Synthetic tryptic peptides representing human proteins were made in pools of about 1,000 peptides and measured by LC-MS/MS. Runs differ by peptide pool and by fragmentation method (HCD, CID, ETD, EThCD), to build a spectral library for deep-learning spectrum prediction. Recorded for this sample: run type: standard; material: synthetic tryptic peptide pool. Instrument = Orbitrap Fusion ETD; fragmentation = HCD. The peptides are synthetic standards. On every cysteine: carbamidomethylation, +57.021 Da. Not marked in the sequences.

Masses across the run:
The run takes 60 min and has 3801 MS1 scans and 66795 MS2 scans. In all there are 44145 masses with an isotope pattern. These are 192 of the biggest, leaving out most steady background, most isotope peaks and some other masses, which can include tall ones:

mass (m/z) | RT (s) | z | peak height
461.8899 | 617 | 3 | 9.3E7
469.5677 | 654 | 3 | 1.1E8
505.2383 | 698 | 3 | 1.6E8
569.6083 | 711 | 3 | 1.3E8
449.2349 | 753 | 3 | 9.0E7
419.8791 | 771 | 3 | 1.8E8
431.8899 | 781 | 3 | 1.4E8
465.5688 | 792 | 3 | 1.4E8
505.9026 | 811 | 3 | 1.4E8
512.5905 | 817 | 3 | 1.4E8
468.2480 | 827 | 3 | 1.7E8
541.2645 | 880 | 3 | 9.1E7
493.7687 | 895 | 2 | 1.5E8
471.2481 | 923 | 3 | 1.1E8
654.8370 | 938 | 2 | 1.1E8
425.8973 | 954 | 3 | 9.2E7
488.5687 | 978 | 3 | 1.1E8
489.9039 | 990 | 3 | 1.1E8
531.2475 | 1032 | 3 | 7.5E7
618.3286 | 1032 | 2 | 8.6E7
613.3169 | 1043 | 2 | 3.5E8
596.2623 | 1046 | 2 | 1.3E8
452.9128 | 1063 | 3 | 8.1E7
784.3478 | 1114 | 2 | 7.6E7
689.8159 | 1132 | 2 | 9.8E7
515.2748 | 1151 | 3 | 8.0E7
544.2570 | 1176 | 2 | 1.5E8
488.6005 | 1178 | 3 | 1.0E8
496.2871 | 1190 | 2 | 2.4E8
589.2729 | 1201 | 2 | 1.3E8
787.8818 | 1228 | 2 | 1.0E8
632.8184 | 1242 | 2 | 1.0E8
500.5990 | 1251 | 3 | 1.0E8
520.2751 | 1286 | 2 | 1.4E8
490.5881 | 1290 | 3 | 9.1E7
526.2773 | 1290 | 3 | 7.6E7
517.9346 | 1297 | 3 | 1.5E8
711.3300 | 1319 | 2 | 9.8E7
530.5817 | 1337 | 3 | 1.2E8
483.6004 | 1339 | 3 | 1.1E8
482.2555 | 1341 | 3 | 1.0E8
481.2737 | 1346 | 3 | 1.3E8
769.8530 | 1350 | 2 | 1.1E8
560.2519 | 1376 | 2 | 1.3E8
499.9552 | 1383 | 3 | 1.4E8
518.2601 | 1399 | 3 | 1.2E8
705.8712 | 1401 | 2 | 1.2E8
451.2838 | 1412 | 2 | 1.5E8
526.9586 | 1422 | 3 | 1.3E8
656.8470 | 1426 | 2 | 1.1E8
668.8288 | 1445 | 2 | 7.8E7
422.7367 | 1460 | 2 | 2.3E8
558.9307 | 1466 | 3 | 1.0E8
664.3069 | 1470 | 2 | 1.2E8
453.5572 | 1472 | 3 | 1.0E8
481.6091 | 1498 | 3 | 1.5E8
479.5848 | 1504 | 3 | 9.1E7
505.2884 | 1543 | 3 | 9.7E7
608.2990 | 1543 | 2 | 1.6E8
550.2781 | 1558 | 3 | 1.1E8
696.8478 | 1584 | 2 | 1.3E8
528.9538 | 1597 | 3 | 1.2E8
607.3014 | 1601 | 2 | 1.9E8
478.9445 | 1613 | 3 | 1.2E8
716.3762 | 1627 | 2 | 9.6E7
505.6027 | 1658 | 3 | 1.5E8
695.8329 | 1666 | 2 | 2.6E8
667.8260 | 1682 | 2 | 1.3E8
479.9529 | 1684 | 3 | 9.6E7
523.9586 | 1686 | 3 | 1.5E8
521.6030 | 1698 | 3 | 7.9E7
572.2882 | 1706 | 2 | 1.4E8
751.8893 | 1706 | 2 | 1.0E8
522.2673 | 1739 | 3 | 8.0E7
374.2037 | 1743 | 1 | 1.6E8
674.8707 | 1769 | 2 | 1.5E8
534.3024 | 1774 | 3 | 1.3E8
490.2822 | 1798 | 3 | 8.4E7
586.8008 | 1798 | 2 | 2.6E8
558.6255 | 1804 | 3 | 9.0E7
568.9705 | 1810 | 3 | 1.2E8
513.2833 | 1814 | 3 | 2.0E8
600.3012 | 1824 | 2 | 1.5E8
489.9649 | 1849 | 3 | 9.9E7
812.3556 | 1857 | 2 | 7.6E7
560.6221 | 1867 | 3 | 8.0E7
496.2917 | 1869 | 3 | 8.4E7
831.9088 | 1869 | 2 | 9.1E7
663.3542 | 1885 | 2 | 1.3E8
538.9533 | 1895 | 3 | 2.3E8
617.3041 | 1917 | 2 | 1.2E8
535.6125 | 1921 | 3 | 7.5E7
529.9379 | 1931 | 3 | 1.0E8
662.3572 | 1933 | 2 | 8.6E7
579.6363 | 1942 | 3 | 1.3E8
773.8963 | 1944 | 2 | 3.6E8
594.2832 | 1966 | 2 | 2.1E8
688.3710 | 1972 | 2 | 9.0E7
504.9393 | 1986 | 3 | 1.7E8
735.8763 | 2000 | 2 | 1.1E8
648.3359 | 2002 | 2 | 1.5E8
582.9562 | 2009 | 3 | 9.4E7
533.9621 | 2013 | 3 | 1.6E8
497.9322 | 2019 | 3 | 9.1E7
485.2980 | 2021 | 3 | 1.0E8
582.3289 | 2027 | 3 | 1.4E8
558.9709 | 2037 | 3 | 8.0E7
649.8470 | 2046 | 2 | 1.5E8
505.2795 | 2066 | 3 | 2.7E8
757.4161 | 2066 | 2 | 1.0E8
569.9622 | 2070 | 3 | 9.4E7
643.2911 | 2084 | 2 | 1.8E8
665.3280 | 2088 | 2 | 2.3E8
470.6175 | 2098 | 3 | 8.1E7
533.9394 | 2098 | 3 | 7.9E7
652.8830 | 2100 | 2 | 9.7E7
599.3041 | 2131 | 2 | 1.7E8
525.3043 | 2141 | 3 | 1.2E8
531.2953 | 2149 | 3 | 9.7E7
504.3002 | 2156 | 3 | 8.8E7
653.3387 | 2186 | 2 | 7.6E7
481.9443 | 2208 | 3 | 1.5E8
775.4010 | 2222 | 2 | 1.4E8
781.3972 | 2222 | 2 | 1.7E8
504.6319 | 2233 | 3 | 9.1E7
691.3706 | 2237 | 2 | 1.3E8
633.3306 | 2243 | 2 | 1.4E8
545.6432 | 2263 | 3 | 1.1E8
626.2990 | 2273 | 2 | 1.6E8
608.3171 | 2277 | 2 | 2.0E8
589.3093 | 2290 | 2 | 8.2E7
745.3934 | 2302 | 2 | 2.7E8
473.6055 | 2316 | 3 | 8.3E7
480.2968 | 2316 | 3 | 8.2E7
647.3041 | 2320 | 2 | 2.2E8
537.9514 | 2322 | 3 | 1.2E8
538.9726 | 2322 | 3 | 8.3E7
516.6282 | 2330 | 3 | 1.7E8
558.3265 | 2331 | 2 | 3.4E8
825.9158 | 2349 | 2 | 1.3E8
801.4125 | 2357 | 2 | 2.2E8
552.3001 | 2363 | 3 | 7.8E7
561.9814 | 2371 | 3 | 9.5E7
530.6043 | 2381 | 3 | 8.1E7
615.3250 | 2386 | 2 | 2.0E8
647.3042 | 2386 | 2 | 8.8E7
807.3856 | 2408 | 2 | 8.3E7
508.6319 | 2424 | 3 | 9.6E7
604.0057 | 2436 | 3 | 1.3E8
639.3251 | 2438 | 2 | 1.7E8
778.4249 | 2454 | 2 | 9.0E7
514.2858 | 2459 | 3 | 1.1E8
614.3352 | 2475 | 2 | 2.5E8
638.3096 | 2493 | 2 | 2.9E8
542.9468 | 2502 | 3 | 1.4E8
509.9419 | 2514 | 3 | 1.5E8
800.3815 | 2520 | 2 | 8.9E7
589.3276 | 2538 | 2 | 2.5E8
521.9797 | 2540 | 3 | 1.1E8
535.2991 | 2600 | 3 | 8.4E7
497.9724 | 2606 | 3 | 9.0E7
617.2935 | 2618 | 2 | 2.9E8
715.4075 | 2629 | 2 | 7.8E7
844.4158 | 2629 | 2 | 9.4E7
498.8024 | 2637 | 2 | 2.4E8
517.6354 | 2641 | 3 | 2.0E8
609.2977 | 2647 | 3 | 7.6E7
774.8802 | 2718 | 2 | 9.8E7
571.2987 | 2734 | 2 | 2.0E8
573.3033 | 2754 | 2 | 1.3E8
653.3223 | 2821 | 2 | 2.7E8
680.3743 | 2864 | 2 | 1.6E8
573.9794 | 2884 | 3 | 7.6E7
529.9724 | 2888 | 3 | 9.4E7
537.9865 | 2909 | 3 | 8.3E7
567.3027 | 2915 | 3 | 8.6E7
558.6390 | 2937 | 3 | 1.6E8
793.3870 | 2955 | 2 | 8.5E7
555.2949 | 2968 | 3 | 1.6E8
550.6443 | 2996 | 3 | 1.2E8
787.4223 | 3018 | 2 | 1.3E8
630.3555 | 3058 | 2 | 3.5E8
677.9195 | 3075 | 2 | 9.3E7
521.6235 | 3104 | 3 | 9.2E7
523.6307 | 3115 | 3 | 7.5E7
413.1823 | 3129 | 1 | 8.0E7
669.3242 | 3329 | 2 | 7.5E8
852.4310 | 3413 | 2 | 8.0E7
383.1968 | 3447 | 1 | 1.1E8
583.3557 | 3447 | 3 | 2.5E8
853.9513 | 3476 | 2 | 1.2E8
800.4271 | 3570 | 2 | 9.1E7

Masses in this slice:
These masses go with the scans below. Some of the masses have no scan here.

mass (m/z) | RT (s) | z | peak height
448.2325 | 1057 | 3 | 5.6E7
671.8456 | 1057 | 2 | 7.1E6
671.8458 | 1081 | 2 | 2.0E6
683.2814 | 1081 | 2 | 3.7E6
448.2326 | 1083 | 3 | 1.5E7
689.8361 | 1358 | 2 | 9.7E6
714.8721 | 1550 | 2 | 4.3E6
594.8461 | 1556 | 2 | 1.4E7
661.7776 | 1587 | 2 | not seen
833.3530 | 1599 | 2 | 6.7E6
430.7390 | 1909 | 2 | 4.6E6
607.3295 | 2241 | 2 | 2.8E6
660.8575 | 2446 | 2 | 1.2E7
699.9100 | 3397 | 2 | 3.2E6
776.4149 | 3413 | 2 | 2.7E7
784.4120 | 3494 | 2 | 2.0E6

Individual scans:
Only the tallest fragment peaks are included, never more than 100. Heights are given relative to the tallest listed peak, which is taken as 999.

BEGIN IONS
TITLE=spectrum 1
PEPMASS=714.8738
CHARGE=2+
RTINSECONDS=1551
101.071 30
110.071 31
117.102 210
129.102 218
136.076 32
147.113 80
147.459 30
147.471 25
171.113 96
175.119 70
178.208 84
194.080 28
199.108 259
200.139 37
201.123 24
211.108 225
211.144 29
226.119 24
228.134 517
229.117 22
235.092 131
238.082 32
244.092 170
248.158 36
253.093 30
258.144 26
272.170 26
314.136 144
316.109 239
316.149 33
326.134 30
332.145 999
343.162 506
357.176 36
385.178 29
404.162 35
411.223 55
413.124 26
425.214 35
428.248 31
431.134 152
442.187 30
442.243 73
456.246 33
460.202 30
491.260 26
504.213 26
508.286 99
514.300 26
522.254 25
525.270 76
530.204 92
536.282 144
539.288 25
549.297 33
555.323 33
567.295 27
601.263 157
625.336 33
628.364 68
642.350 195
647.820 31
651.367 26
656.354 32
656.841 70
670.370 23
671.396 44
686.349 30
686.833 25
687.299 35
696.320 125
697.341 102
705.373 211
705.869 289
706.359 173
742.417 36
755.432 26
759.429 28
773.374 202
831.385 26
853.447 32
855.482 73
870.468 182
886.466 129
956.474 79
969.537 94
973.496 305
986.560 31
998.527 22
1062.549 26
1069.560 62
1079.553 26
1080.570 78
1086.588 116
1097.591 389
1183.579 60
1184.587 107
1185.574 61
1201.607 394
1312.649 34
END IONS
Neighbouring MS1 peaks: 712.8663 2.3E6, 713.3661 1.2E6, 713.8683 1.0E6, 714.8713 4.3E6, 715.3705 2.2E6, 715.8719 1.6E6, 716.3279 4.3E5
Putative IDs:
1. VQDLSLKANQPTD	very high
Explained peaks: 101.07 -> immonium Q, 171.11 -> internal PT-CO, 199.11 -> internal PT, 200.14 -> a2, 201.12 -> internal LS, 211.11 -> b2-NH3, 226.12 -> internal QP, 228.13 -> b2, 229.12 -> internal DL, 235.09 -> y2, 244.09 -> internal QD, 314.14 -> y3-H2O, 316.15 -> internal DLS, 326.13 -> b3-NH3, 332.15 -> y3, 343.16 -> b3, 357.18 -> internal QDL, 428.25 -> b8++, 442.19 -> y4-H2O, 442.24 -> internal KANQ, 456.25 -> b4, 460.20 -> y4, 525.27 -> b5-H2O, 549.30 -> b10++, 628.36 -> a6, 656.35 -> b6, 705.87 -> precursor-H2O++, 706.36 -> precursor-NH3++, 773.37 -> y7, 855.48 -> b8, 886.47 -> y8, 956.47 -> y9-NH3, 969.54 -> b9, 973.50 -> y9, 1069.56 -> y10-NH3, 1080.57 -> b10-NH3, 1086.59 -> y10, 1097.59 -> b10, 1183.58 -> y11-H2O, 1184.59 -> y11-NH3, 1185.57 -> y11-NH3 isotope, 1201.61 -> y11, 1312.65 -> y12-NH3

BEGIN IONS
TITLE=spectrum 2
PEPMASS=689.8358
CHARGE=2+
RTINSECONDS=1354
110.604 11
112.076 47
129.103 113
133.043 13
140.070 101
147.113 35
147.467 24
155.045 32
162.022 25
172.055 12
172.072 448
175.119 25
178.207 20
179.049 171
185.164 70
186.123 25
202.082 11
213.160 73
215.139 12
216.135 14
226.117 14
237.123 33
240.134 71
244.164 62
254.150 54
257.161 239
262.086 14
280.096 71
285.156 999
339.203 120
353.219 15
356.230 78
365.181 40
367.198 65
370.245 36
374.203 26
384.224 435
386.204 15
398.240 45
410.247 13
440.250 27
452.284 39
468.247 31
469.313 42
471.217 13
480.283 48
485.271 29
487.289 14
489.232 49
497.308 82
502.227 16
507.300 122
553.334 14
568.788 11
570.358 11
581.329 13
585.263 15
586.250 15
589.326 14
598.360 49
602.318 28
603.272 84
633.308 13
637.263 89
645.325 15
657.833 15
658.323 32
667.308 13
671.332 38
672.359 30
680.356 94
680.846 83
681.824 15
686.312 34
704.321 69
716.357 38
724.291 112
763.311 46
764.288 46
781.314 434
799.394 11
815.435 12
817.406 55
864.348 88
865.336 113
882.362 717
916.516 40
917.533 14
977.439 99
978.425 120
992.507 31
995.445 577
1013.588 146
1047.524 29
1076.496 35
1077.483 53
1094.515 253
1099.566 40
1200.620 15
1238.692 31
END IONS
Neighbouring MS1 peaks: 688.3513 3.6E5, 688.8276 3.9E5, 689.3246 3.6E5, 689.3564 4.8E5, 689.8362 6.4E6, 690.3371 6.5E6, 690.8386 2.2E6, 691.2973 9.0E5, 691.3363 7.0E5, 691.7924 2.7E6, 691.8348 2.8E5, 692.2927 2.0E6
Putative IDs:
1. GNIVITGSKDNTC	very high
Explained peaks: 133.04 -> immonium C(cam), 155.05 -> b2-NH3, 172.07 -> b2, 179.05 -> y1, 185.16 -> internal IV-CO, 213.16 -> internal IV, 215.14 -> internal IT, 216.14 -> internal SK, 257.16 -> a3, 262.09 -> y2-H2O, 280.10 -> y2, 285.16 -> b3, 356.23 -> a4, 367.20 -> b4-NH3, 374.20 -> internal TGSK, 384.22 -> b4, 469.31 -> a5, 480.28 -> b5-NH3, 497.31 -> b5, 570.36 -> a6, 581.33 -> b6-NH3, 598.36 -> b6, 637.26 -> y5, 724.29 -> y6, 763.31 -> y7-H2O, 764.29 -> y7-NH3, 781.31 -> y7, 864.35 -> y8-H2O, 865.34 -> y8-NH3, 882.36 -> y8, 977.44 -> y9-H2O, 978.43 -> y9-NH3, 995.45 -> y9, 1076.50 -> y10-H2O, 1077.48 -> y10-NH3, 1094.52 -> y10, 1099.57 -> b11, 1200.62 -> b12

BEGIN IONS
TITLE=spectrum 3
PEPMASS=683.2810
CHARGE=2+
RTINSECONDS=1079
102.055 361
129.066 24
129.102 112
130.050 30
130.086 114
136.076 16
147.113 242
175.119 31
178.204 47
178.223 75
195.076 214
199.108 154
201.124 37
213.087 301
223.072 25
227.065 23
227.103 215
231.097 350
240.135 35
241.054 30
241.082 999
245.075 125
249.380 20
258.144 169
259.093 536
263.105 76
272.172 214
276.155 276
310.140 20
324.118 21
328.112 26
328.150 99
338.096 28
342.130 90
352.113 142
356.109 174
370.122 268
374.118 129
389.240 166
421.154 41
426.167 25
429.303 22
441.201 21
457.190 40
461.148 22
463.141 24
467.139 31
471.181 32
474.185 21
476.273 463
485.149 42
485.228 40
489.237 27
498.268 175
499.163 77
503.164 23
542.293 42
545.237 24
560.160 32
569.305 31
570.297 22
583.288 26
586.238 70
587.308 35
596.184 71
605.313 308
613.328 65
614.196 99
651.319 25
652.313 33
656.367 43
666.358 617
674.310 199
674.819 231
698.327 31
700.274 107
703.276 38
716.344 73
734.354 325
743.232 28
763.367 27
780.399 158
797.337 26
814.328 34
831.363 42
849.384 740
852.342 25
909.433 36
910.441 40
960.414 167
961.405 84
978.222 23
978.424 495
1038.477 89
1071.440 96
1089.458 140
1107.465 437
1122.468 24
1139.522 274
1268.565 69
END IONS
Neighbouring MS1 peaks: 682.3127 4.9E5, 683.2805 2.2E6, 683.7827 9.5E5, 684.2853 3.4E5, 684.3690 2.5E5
Putative IDs:
1. EEEEDEESLEK	very high
Explained peaks: 102.06 -> a1, 129.10 -> y1-H2O, 130.09 -> y1-NH3, 147.11 -> y1, 201.12 -> internal SL, 227.07 -> internal ED-H2O, 231.10 -> a2, 241.08 -> b2-H2O, 245.08 -> internal ED, 258.14 -> y2-H2O, 259.09 -> b2, 276.16 -> y2, 356.11 -> internal EED-H2O, 370.12 -> b3-H2O, 374.12 -> internal EED, 389.24 -> y3, 461.15 -> internal DEES, 476.27 -> y4, 499.16 -> b4-H2O, 503.16 -> internal EEED, 545.24 -> y9-H2O++, 587.31 -> y5-H2O, 605.31 -> y5, 614.20 -> b5-H2O, 716.34 -> y6-H2O, 734.35 -> y6, 743.23 -> b6-H2O, 831.36 -> y7-H2O, 849.38 -> y7, 960.41 -> y8-H2O, 961.41 -> y8-NH3, 978.42 -> y8, 1089.46 -> y9-H2O, 1107.47 -> y9

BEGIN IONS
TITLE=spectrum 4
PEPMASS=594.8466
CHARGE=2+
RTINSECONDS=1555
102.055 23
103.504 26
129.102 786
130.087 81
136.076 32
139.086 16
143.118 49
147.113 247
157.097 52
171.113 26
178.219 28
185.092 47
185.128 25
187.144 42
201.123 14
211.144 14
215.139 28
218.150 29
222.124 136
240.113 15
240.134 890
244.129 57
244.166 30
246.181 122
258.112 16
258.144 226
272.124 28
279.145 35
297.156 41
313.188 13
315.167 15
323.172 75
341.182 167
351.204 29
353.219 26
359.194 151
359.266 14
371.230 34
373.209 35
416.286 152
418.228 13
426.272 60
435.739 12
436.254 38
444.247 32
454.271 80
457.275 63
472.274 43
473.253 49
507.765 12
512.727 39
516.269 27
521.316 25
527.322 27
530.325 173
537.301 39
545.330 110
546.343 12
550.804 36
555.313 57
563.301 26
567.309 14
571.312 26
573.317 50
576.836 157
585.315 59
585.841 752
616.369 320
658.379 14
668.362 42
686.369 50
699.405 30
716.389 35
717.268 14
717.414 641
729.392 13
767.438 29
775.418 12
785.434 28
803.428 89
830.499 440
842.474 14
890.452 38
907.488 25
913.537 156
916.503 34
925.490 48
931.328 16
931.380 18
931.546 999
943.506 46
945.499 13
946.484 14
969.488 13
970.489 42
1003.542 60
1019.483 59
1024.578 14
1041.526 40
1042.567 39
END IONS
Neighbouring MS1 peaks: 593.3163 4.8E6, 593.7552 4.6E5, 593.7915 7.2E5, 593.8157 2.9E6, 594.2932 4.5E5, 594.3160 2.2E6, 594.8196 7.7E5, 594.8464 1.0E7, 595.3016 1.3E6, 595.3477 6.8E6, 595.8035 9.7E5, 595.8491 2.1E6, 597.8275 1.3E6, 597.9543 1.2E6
Putative IDs:
1. EKTLTAEGLVK	very high
Explained peaks: 102.06 -> a1, 129.10 -> y1-H2O, 130.09 -> y1-NH3, 143.12 -> internal GL-CO, 147.11 -> y1, 171.11 -> internal GL, 187.14 -> internal TL-CO, 215.14 -> internal TL, 240.13 -> b2-H2O, 246.18 -> y2, 258.11 -> internal AEG, 258.14 -> b2, 341.18 -> b3-H2O, 359.19 -> b3, 359.27 -> y3, 416.29 -> y4, 454.27 -> b4-H2O, 457.28 -> y9-H2O++, 472.27 -> b4, 521.32 -> y10-H2O++, 527.32 -> y5-H2O, 530.33 -> y10++, 545.33 -> y5, 555.31 -> b5-H2O, 585.84 -> precursor-H2O++, 616.37 -> y6, 699.41 -> y7-H2O, 717.41 -> y7, 830.50 -> y8, 913.54 -> y9-H2O, 925.49 -> b9-H2O, 931.55 -> y9, 943.51 -> b9

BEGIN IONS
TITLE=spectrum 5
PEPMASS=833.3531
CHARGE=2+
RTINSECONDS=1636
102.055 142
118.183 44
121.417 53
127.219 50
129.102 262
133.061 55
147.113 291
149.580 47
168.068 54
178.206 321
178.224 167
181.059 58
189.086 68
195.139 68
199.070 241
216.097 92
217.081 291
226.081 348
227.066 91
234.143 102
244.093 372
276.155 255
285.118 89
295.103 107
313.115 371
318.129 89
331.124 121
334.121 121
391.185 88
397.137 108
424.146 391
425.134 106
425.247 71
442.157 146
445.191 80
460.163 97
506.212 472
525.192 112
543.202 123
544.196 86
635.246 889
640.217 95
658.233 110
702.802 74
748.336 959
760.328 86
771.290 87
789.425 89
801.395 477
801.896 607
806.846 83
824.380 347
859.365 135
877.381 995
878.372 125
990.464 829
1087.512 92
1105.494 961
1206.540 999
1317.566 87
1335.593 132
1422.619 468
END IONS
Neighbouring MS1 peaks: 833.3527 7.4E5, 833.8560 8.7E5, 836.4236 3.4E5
Putative IDs:
1. ENSETDLEIEDDEK	very high
Explained peaks: 102.06 -> a1, 129.10 -> y1-H2O, 147.11 -> y1, 189.09 -> internal SE-CO, 199.07 -> internal SE-H2O, 216.10 -> a2, 217.08 -> internal SE, 226.08 -> b2-H2O, 227.07 -> b2-NH3, 244.09 -> b2, 276.16 -> y2, 313.12 -> b3-H2O, 318.13 -> internal SET, 331.12 -> b3, 391.19 -> y3, 442.16 -> b4-H2O, 460.16 -> b4, 506.21 -> y4, 543.20 -> b5-H2O, 544.20 -> b5-NH3, 635.25 -> y5, 658.23 -> b6-H2O, 702.80 -> y12-H2O++, 748.34 -> y6, 760.33 -> y13-NH3++, 859.37 -> y7-H2O, 877.38 -> y7, 878.37 -> y7 isotope, 990.46 -> y8, 1105.49 -> y9, 1206.54 -> y10, 1317.57 -> y11-H2O, 1335.59 -> y11, 1422.62 -> y12

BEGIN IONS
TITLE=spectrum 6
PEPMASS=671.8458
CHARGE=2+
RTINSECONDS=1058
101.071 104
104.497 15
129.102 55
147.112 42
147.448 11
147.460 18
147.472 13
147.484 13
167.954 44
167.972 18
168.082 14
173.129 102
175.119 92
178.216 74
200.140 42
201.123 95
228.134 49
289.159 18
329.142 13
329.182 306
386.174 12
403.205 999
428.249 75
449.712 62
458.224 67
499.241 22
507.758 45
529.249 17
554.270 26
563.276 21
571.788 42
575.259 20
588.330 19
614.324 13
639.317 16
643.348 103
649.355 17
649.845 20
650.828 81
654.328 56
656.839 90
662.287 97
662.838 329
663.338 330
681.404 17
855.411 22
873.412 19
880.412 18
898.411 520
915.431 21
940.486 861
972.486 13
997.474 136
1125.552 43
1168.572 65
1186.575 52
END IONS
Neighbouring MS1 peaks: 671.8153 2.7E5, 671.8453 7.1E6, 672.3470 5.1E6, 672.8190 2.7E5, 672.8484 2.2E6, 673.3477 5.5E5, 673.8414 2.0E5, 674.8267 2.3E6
Putative IDs:
1. SLQVPRSGDGGGGR	very high
Explained peaks: 101.07 -> immonium Q, 173.13 -> a2, 175.12 -> y1, 200.14 -> internal QV-CO, 201.12 -> b2, 228.13 -> internal QV, 289.16 -> y3, 329.18 -> b3, 386.17 -> y5-NH3, 403.21 -> y5, 428.25 -> b4, 449.71 -> y10-NH3++, 458.22 -> y10++, 507.76 -> y11++, 563.28 -> y12-NH3++, 571.79 -> y12++, 575.26 -> y7, 662.29 -> y8, 662.84 -> precursor-H2O++, 663.34 -> precursor-NH3++, 681.40 -> b6, 898.41 -> y10-NH3, 915.43 -> y10, 940.49 -> b9, 1125.55 -> y12-NH3, 1168.57 -> b13

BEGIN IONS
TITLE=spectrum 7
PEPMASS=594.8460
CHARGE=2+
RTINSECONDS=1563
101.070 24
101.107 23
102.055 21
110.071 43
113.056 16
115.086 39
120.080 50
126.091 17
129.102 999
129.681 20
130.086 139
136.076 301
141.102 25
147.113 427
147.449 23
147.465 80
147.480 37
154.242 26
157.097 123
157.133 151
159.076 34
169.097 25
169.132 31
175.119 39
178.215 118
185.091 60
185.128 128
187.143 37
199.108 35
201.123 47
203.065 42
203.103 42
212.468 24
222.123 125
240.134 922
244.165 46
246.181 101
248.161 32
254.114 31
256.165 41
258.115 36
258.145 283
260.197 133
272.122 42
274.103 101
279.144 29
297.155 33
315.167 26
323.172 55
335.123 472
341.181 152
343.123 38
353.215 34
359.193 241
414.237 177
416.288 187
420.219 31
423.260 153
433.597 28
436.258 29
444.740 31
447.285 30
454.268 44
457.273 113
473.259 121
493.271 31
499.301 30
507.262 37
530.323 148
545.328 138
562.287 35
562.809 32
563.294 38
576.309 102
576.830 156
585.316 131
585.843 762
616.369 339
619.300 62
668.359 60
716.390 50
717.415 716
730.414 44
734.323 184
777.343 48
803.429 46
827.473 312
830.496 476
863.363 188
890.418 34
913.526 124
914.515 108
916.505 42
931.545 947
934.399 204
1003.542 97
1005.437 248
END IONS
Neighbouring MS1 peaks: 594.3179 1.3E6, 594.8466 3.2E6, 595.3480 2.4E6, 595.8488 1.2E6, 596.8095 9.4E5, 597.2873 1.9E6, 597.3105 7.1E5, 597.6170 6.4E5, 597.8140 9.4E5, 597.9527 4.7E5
Same precursor as scan 4 and at about the same time. The peaks in common include that scan's y2, y4, y5, y6, y7, y8, y9 and y10++.
Putative IDs:
1. EKTLTAEGLVK	very high
Explained peaks: 101.11 -> immonium K, 102.06 -> a1, 129.10 -> y1-H2O, 130.09 -> y1-NH3, 147.11 -> y1, 240.13 -> b2-H2O, 246.18 -> y2, 258.15 -> b2, 341.18 -> b3-H2O, 359.19 -> b3, 416.29 -> y4, 454.27 -> b4-H2O, 457.27 -> y9-H2O++, 530.32 -> y10++, 545.33 -> y5, 585.84 -> precursor-H2O++, 616.37 -> y6, 717.42 -> y7, 830.50 -> y8, 914.52 -> y9-NH3, 931.55 -> y9

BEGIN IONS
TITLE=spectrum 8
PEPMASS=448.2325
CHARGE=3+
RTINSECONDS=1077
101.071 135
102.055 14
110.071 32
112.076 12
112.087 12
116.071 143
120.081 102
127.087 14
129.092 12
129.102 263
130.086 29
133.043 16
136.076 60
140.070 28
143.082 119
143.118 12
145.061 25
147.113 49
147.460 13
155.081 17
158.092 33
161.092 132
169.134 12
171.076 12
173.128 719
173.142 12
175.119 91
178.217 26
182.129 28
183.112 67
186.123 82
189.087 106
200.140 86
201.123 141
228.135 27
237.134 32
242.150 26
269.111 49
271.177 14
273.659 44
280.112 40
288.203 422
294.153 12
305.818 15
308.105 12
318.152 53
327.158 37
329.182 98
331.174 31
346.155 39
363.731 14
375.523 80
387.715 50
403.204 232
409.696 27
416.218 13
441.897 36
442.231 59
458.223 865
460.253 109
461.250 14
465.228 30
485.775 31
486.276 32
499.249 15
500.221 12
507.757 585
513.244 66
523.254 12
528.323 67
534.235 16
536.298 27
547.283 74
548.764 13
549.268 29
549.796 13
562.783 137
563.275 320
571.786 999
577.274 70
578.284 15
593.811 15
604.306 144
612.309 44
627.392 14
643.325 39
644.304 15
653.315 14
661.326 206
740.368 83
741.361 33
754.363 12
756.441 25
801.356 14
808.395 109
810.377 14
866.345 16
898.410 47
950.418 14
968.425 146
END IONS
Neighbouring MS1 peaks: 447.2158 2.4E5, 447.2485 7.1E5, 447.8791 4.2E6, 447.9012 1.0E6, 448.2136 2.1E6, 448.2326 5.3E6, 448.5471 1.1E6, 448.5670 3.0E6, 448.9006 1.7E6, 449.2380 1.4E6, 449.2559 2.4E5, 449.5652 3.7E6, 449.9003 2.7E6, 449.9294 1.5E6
Same neutral mass as scan 6, at another charge and at about the same time. Recurring here: scan 6's b2, b3, y1, y5, y10++, y11++ and y12++.
Putative IDs:
1. SLQVPRSGDGGGGR	very high
Explained peaks: 101.07 -> immonium Q, 112.09 -> immonium R-NH3, 145.06 -> internal SG, 158.09 -> y1-NH3, 173.13 -> a2, 175.12 -> y1, 183.11 -> b2-H2O, 200.14 -> internal QV-CO, 201.12 -> b2, 228.14 -> internal QV, 242.15 -> internal LQ, 329.18 -> b3, 403.20 -> y5, 409.70 -> y9++, 442.23 -> precursor-H2O+++, 458.22 -> y10++, 500.22 -> y6-H2O, 507.76 -> y11++, 513.24 -> internal PRSGD, 562.78 -> y12-H2O++, 563.28 -> y12-NH3++, 571.79 -> y12++, 801.36 -> y9-NH3, 898.41 -> y10-NH3

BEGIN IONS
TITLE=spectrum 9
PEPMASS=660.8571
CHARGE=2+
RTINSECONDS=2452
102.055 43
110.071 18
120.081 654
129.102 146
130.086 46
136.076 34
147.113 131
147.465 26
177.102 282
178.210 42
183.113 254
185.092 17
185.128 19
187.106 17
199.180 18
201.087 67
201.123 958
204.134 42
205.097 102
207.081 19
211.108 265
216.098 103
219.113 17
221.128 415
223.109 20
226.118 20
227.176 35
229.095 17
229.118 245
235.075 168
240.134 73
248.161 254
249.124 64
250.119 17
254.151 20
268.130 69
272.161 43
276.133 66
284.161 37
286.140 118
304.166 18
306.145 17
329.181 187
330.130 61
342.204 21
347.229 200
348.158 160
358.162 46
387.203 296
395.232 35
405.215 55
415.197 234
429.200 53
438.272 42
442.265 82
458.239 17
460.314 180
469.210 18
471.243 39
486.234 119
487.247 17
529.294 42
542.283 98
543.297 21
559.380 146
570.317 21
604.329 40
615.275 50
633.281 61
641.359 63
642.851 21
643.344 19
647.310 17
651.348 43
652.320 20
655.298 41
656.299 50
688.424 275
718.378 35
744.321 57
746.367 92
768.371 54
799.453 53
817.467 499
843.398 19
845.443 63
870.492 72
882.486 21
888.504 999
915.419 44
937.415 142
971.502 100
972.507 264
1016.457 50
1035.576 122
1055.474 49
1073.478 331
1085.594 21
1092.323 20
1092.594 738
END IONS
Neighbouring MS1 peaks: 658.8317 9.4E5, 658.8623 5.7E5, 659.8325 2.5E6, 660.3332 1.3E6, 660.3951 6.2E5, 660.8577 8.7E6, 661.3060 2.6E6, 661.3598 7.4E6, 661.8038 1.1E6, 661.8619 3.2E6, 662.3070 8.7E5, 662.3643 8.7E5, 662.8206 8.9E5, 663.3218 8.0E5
Putative IDs:
1. EVGFAEEVLVTK	very high
Explained peaks: 102.06 -> a1, 120.08 -> immonium F, 129.10 -> y1-H2O, 130.09 -> y1-NH3, 147.11 -> y1, 177.10 -> internal GF-CO, 201.09 -> internal AE, 201.12 -> a2, 205.10 -> internal GF, 211.11 -> b2-H2O, 219.11 -> internal FA, 229.12 -> b2, 248.16 -> y2, 268.13 -> b3-H2O, 276.13 -> internal GFA, 286.14 -> b3, 304.17 -> internal VGF, 330.13 -> internal AEE, 342.20 -> internal EVL, 347.23 -> y3, 348.16 -> internal FAE, 358.16 -> internal EEV, 415.20 -> b4-H2O, 429.20 -> internal AEEV, 460.31 -> y4, 471.24 -> internal EEVL, 486.23 -> b5-H2O, 559.38 -> y5, 615.28 -> b6-H2O, 688.42 -> y6, 744.32 -> b7-H2O, 799.45 -> y7-H2O, 817.47 -> y7, 870.49 -> y8-H2O, 888.50 -> y8, 1035.58 -> y9, 1092.59 -> y10

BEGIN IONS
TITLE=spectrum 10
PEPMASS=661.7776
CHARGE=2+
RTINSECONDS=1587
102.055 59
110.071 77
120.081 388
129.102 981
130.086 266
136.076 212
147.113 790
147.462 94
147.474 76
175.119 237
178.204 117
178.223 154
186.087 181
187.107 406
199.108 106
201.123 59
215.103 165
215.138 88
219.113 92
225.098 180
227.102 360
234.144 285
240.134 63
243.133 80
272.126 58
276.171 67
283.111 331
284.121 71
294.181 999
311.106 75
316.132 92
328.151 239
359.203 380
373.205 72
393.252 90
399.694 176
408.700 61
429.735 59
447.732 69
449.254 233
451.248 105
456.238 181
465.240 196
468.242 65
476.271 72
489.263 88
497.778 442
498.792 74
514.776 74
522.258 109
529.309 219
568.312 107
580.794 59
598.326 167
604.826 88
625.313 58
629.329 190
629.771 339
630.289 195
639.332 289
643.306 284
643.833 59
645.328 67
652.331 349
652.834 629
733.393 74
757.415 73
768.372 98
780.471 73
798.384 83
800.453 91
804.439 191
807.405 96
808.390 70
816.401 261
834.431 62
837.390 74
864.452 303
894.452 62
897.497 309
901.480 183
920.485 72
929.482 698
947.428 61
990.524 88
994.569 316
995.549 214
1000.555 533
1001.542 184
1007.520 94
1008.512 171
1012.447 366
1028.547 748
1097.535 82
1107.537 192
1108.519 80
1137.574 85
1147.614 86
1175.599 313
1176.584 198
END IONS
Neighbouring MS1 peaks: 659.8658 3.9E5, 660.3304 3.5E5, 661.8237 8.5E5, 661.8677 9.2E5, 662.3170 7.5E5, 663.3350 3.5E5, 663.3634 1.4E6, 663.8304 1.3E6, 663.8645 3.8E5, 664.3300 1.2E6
Putative IDs:
1. M(+15.99)YDEEYLESK	high
Explained peaks: 102.06 -> immonium E, 129.10 -> y1-H2O, 130.09 -> y1-NH3, 136.08 -> immonium Y, 147.11 -> y1, 234.14 -> y2, 283.11 -> a2, 311.11 -> b2, 476.27 -> y4, 629.77 -> precursor-CH4SO++, 639.33 -> y5, 768.37 -> y6, 1012.45 -> y8

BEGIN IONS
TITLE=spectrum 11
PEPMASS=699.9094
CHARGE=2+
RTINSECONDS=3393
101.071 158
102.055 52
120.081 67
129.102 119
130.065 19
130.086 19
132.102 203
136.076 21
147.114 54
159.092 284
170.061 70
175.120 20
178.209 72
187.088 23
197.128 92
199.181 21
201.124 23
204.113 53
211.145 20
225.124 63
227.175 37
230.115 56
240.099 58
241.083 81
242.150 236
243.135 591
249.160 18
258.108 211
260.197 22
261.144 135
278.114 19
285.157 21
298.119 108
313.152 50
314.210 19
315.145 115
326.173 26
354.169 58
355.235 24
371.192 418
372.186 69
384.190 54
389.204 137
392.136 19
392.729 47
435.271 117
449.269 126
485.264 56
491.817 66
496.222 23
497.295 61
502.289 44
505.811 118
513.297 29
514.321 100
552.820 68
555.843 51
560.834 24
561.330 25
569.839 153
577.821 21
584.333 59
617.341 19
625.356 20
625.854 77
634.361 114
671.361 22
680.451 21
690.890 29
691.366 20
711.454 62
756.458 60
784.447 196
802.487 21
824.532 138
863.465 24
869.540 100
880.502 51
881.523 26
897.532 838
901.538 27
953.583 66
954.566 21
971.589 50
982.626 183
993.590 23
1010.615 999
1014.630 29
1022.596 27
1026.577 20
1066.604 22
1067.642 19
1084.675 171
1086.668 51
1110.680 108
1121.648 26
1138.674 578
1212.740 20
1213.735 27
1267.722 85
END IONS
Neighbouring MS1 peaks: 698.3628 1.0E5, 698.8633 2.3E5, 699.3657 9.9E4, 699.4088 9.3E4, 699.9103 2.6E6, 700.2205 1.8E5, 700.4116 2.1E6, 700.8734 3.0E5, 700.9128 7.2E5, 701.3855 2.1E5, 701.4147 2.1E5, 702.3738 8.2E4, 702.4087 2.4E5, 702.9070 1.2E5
Putative IDs:
1. WQLRSLLLQEL	very high
Explained peaks: 101.07 -> immonium Q, 102.06 -> immonium E, 132.10 -> y1, 159.09 -> immonium W, 199.18 -> internal LL-CO, 201.12 -> internal SL, 227.18 -> internal LL, 230.12 -> internal QE-CO, 240.10 -> internal QE-H2O, 242.15 -> internal QL, 243.14 -> y2-H2O, 258.11 -> internal QE, 261.14 -> y2, 298.12 -> b2-NH3, 314.21 -> internal SLL, 315.15 -> b2, 355.24 -> internal LLQ, 371.19 -> y3-H2O, 389.20 -> y3, 392.73 -> b6++, 449.27 -> b7++, 485.26 -> y4-NH3, 497.30 -> b8-NH3++, 502.29 -> y4, 505.81 -> b8++, 560.83 -> b9-H2O++, 561.33 -> b9-NH3++, 569.84 -> b9++, 584.33 -> b4, 625.36 -> b10-H2O++, 625.85 -> b10-NH3++, 634.36 -> b10++, 671.36 -> b5, 756.46 -> a6, 784.45 -> b6, 869.54 -> a7, 880.50 -> b7-NH3, 897.53 -> b7, 953.58 -> y8-H2O, 954.57 -> y8-NH3, 971.59 -> y8, 982.63 -> a8, 993.59 -> b8-NH3, 1010.62 -> b8, 1067.64 -> y9-NH3, 1084.68 -> y9, 1110.68 -> a9, 1121.65 -> b9-NH3, 1138.67 -> b9, 1212.74 -> y10, 1213.74 -> y10 isotope, 1267.72 -> b10

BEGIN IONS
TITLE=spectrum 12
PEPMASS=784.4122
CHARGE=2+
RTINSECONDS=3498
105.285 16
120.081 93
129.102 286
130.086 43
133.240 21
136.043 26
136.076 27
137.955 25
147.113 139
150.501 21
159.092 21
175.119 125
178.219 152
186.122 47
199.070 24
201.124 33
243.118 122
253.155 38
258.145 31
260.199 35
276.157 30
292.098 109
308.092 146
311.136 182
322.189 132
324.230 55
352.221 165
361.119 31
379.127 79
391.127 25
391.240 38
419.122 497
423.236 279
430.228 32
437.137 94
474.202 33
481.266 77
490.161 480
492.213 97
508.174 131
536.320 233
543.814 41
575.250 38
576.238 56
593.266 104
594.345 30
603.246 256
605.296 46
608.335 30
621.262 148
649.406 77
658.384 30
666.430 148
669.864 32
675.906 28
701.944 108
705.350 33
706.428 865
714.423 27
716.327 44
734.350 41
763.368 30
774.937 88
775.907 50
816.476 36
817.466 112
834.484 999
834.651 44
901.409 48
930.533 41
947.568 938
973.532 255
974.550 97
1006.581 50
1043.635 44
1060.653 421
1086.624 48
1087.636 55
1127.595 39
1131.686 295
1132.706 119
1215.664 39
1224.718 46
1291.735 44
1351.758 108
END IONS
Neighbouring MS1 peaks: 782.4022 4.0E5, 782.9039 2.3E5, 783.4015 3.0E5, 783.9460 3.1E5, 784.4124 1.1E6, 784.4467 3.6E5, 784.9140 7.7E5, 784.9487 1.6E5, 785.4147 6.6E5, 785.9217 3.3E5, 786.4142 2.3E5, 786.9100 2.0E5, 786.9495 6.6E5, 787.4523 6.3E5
Putative IDs:
1. ESGM(+31.99)ALLQGLLTFR	high
Explained peaks: 120.08 -> immonium F, 175.12 -> y1, 199.07 -> b2-H2O, 292.10 -> internal GM(+31.99)A, 308.09 -> internal SGM(+31.99), 322.19 -> y2, 379.13 -> internal SGM(+31.99)A, 419.12 -> b4-H2O, 423.24 -> y3, 437.14 -> b4, 490.16 -> b5-H2O, 508.17 -> b5, 536.32 -> y4, 593.27 -> a6, 603.25 -> b6-H2O, 621.26 -> b6, 649.41 -> y5, 706.43 -> y6, 716.33 -> b7-H2O, 734.35 -> b7, 775.91 -> precursor-NH3++, 816.48 -> y7-H2O, 817.47 -> y7-NH3, 834.48 -> y7, 901.41 -> b9-H2O, 930.53 -> y8-NH3, 947.57 -> y8, 1043.64 -> y9-NH3, 1060.65 -> y9, 1127.60 -> b11-H2O, 1131.69 -> y10, 1132.71 -> y10 isotope, 1351.76 -> y12

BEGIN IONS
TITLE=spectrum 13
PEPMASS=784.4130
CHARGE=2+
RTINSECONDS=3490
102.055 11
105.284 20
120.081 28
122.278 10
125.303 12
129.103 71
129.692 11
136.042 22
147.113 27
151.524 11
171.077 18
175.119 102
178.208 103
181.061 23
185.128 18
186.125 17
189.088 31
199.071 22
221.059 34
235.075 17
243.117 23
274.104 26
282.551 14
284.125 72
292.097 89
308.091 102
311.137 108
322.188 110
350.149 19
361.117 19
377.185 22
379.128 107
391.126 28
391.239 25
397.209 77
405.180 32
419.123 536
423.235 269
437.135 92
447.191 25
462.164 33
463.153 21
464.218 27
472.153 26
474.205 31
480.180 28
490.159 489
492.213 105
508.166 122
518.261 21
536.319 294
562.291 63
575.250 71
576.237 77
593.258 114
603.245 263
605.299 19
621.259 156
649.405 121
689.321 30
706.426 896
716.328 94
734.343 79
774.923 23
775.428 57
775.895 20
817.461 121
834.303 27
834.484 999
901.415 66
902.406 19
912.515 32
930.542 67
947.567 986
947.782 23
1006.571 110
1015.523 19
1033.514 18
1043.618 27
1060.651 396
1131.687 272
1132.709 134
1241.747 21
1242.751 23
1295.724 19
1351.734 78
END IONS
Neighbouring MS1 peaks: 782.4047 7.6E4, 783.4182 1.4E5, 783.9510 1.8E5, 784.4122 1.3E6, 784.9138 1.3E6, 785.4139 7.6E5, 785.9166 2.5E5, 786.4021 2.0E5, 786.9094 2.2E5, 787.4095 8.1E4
Same precursor as scan 12 and at about the same time. Recurring here: scan 12's y4, y5, y6, y7, y8, y9, y10 and y12.
Putative IDs:
1. ESGM(+31.99)ALLQGLLTFR	high
Explained peaks: 102.06 -> a1, 120.08 -> immonium F, 175.12 -> y1, 185.13 -> internal AL, 189.09 -> a2, 199.07 -> b2-H2O, 221.06 -> internal GM(+31.99), 235.08 -> internal M(+31.99)A, 274.10 -> b3, 292.10 -> internal GM(+31.99)A, 308.09 -> internal SGM(+31.99), 322.19 -> y2, 379.13 -> internal SGM(+31.99)A, 405.18 -> internal GM(+31.99)AL, 419.12 -> b4-H2O, 423.24 -> y3, 437.14 -> b4, 480.18 -> a5, 490.16 -> b5-H2O, 508.17 -> b5, 536.32 -> y4, 593.26 -> a6, 603.25 -> b6-H2O, 621.26 -> b6, 649.41 -> y5, 706.43 -> y6, 716.33 -> b7-H2O, 734.34 -> b7, 775.90 -> precursor-NH3++, 817.46 -> y7-NH3, 834.48 -> y7, 901.42 -> b9-H2O, 902.41 -> b9-H2O isotope, 930.54 -> y8-NH3, 947.57 -> y8, 1043.62 -> y9-NH3, 1060.65 -> y9, 1131.69 -> y10, 1132.71 -> y10 isotope, 1351.73 -> y12

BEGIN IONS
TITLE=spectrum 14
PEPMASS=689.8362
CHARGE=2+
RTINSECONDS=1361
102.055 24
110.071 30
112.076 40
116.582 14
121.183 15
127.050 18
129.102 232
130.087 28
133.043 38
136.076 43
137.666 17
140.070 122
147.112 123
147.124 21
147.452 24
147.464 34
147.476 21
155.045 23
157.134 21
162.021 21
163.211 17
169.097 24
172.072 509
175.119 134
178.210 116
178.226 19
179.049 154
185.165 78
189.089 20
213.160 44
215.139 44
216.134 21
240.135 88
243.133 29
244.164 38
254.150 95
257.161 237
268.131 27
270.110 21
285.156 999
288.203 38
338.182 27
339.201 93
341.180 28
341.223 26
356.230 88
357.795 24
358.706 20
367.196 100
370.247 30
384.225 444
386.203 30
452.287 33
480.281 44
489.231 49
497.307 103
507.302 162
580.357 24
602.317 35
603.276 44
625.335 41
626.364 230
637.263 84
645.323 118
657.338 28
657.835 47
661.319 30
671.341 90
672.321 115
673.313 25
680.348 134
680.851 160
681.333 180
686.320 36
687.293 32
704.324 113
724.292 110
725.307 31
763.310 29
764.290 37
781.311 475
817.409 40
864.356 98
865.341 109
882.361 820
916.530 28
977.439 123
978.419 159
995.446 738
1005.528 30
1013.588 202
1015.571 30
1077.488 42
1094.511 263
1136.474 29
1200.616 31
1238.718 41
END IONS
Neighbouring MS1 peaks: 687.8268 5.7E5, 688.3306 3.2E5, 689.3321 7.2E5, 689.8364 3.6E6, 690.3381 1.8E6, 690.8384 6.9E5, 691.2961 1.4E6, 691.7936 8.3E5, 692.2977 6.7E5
Same precursor as scan 2 and at about the same time. Shared peaks include scan 2's b12, y1, y5, y6, y7, y8, y9 and y10.
Putative IDs:
1. GNIVITGSKDNTC	very high
Explained peaks: 133.04 -> immonium C(cam), 155.05 -> b2-NH3, 172.07 -> b2, 179.05 -> y1, 185.17 -> internal IV-CO, 213.16 -> internal IV, 215.14 -> internal IT, 216.13 -> internal SK, 257.16 -> a3, 268.13 -> b3-NH3, 285.16 -> b3, 356.23 -> a4, 367.20 -> b4-NH3, 384.23 -> b4, 480.28 -> b5-NH3, 497.31 -> b5, 637.26 -> y5, 661.32 -> y12++, 724.29 -> y6, 725.31 -> y6 isotope, 763.31 -> y7-H2O, 764.29 -> y7-NH3, 781.31 -> y7, 864.36 -> y8-H2O, 865.34 -> y8-NH3, 882.36 -> y8, 977.44 -> y9-H2O, 978.42 -> y9-NH3, 995.45 -> y9, 1077.49 -> y10-NH3, 1094.51 -> y10, 1200.62 -> b12

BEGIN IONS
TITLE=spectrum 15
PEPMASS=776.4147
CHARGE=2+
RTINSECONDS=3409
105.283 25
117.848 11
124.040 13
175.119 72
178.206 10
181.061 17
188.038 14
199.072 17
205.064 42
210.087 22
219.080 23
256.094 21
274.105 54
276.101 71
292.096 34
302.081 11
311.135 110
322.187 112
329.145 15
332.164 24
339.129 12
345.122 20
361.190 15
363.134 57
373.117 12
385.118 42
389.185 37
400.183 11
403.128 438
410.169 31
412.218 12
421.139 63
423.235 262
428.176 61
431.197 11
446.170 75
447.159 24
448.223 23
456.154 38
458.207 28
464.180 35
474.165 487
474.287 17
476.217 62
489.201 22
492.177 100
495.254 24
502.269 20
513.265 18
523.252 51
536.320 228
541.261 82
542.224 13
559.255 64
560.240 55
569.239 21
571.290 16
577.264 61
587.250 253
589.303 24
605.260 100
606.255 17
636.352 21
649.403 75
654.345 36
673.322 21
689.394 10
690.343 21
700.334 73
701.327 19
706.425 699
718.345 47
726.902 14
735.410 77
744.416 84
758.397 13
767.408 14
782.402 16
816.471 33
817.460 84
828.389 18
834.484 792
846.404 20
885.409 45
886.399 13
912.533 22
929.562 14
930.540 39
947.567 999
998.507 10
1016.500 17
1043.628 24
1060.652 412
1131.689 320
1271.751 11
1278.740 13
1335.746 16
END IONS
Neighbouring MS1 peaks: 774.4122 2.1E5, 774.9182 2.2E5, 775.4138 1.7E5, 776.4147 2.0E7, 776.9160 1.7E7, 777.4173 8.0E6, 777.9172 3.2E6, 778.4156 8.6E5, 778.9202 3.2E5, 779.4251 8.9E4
Relative to scan 12, this peptide measures about 15.99 Da lighter. The peaks in common include scan 12's y3, y4, y5, y6, y7, y8, y9 and y10. Shifted by that mass: scan 12's b4 to 421.14, b5 to 492.18, b6 to 605.26, b7 to 718.35, y12 to 1335.75.
Putative IDs:
1. ESGM(+15.99)ALLQGLLTFR	very high
Explained peaks: 175.12 -> y1, 199.07 -> b2-H2O, 205.06 -> internal GM(+15.99), 219.08 -> internal M(+15.99)A, 256.09 -> b3-H2O, 274.11 -> b3, 276.10 -> internal GM(+15.99)A, 292.10 -> internal SGM(+15.99), 322.19 -> y2, 332.16 -> internal M(+15.99)AL, 363.13 -> internal SGM(+15.99)A, 389.19 -> internal GM(+15.99)AL, 403.13 -> b4-H2O, 421.14 -> b4, 423.24 -> y3, 428.18 -> b5-CH4SO, 464.18 -> a5, 474.17 -> b5-H2O, 474.29 -> y8++, 492.18 -> b5, 536.32 -> y4, 541.26 -> b6-CH4SO, 577.26 -> a6, 587.25 -> b6-H2O, 605.26 -> b6, 606.26 -> b6 isotope, 649.40 -> y5, 654.35 -> b7-CH4SO, 689.39 -> y6-NH3, 690.34 -> a7, 700.33 -> b7-H2O, 701.33 -> b7-H2O isotope, 706.43 -> y6, 718.35 -> b7, 744.42 -> precursor-CH4SO++, 767.41 -> precursor-H2O++, 782.40 -> b8-CH4SO, 816.47 -> y7-H2O, 817.46 -> y7-NH3, 828.39 -> b8-H2O, 834.48 -> y7, 846.40 -> b8, 885.41 -> b9-H2O, 886.40 -> b9-NH3, 929.56 -> y8-H2O, 930.54 -> y8-NH3, 947.57 -> y8, 998.51 -> b10-H2O, 1016.50 -> b10, 1043.63 -> y9-NH3, 1060.65 -> y9, 1131.69 -> y10, 1271.75 -> y12-CH4SO, 1335.75 -> y12

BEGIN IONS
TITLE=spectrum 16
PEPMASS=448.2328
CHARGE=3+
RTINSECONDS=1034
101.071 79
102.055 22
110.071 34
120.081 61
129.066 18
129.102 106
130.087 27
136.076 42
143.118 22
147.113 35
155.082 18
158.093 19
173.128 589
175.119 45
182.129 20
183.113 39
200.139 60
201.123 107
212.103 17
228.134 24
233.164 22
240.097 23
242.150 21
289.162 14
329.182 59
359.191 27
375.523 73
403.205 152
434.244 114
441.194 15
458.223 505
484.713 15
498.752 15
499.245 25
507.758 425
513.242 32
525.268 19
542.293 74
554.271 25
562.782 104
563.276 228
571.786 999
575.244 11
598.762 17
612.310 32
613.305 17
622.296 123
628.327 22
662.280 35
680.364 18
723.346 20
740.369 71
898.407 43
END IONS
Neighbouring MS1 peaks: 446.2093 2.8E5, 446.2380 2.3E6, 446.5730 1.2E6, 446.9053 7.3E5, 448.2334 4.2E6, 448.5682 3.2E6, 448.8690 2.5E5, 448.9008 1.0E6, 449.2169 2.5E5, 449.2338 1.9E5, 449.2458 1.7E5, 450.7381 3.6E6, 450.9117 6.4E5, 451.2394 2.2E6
The same neutral mass as scan 6, at another charge and at about the same time. Recurring here: that scan's b3, y1, y3, y5, y8, y10++, y11++ and y12++.
Putative IDs:
1. SLQVPRSGDGGGGR	very high
Explained peaks: 101.07 -> immonium Q, 158.09 -> y1-NH3, 173.13 -> a2, 175.12 -> y1, 183.11 -> b2-H2O, 200.14 -> internal QV-CO, 201.12 -> b2, 228.13 -> internal QV, 242.15 -> internal LQ, 289.16 -> y3, 329.18 -> b3, 403.21 -> y5, 458.22 -> y10++, 498.75 -> y11-H2O++, 507.76 -> y11++, 513.24 -> internal PRSGD, 562.78 -> y12-H2O++, 563.28 -> y12-NH3++, 571.79 -> y12++, 628.33 -> y13++, 662.28 -> y8, 898.41 -> y10-NH3

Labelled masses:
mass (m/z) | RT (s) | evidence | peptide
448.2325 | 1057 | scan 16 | SLQVPRSGDGGGGR
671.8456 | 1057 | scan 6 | SLQVPRSGDGGGGR
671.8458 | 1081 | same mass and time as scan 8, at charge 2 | SLQVPRSGDGGGGR
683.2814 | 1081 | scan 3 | EEEEDEESLEK
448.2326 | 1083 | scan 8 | SLQVPRSGDGGGGR
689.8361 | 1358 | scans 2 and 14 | GNIVITGSKDNTC
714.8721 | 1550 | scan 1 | VQDLSLKANQPTD
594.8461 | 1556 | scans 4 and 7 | EKTLTAEGLVK
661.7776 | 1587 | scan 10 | M(+15.99)YDEEYLESK
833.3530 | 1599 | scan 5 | ENSETDLEIEDDEK
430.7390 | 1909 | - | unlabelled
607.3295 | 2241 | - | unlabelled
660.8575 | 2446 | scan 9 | EVGFAEEVLVTK
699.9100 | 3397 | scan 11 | WQLRSLLLQEL
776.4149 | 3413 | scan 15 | ESGM(+15.99)ALLQGLLTFR
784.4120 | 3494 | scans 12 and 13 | ESGM(+31.99)ALLQGLLTFR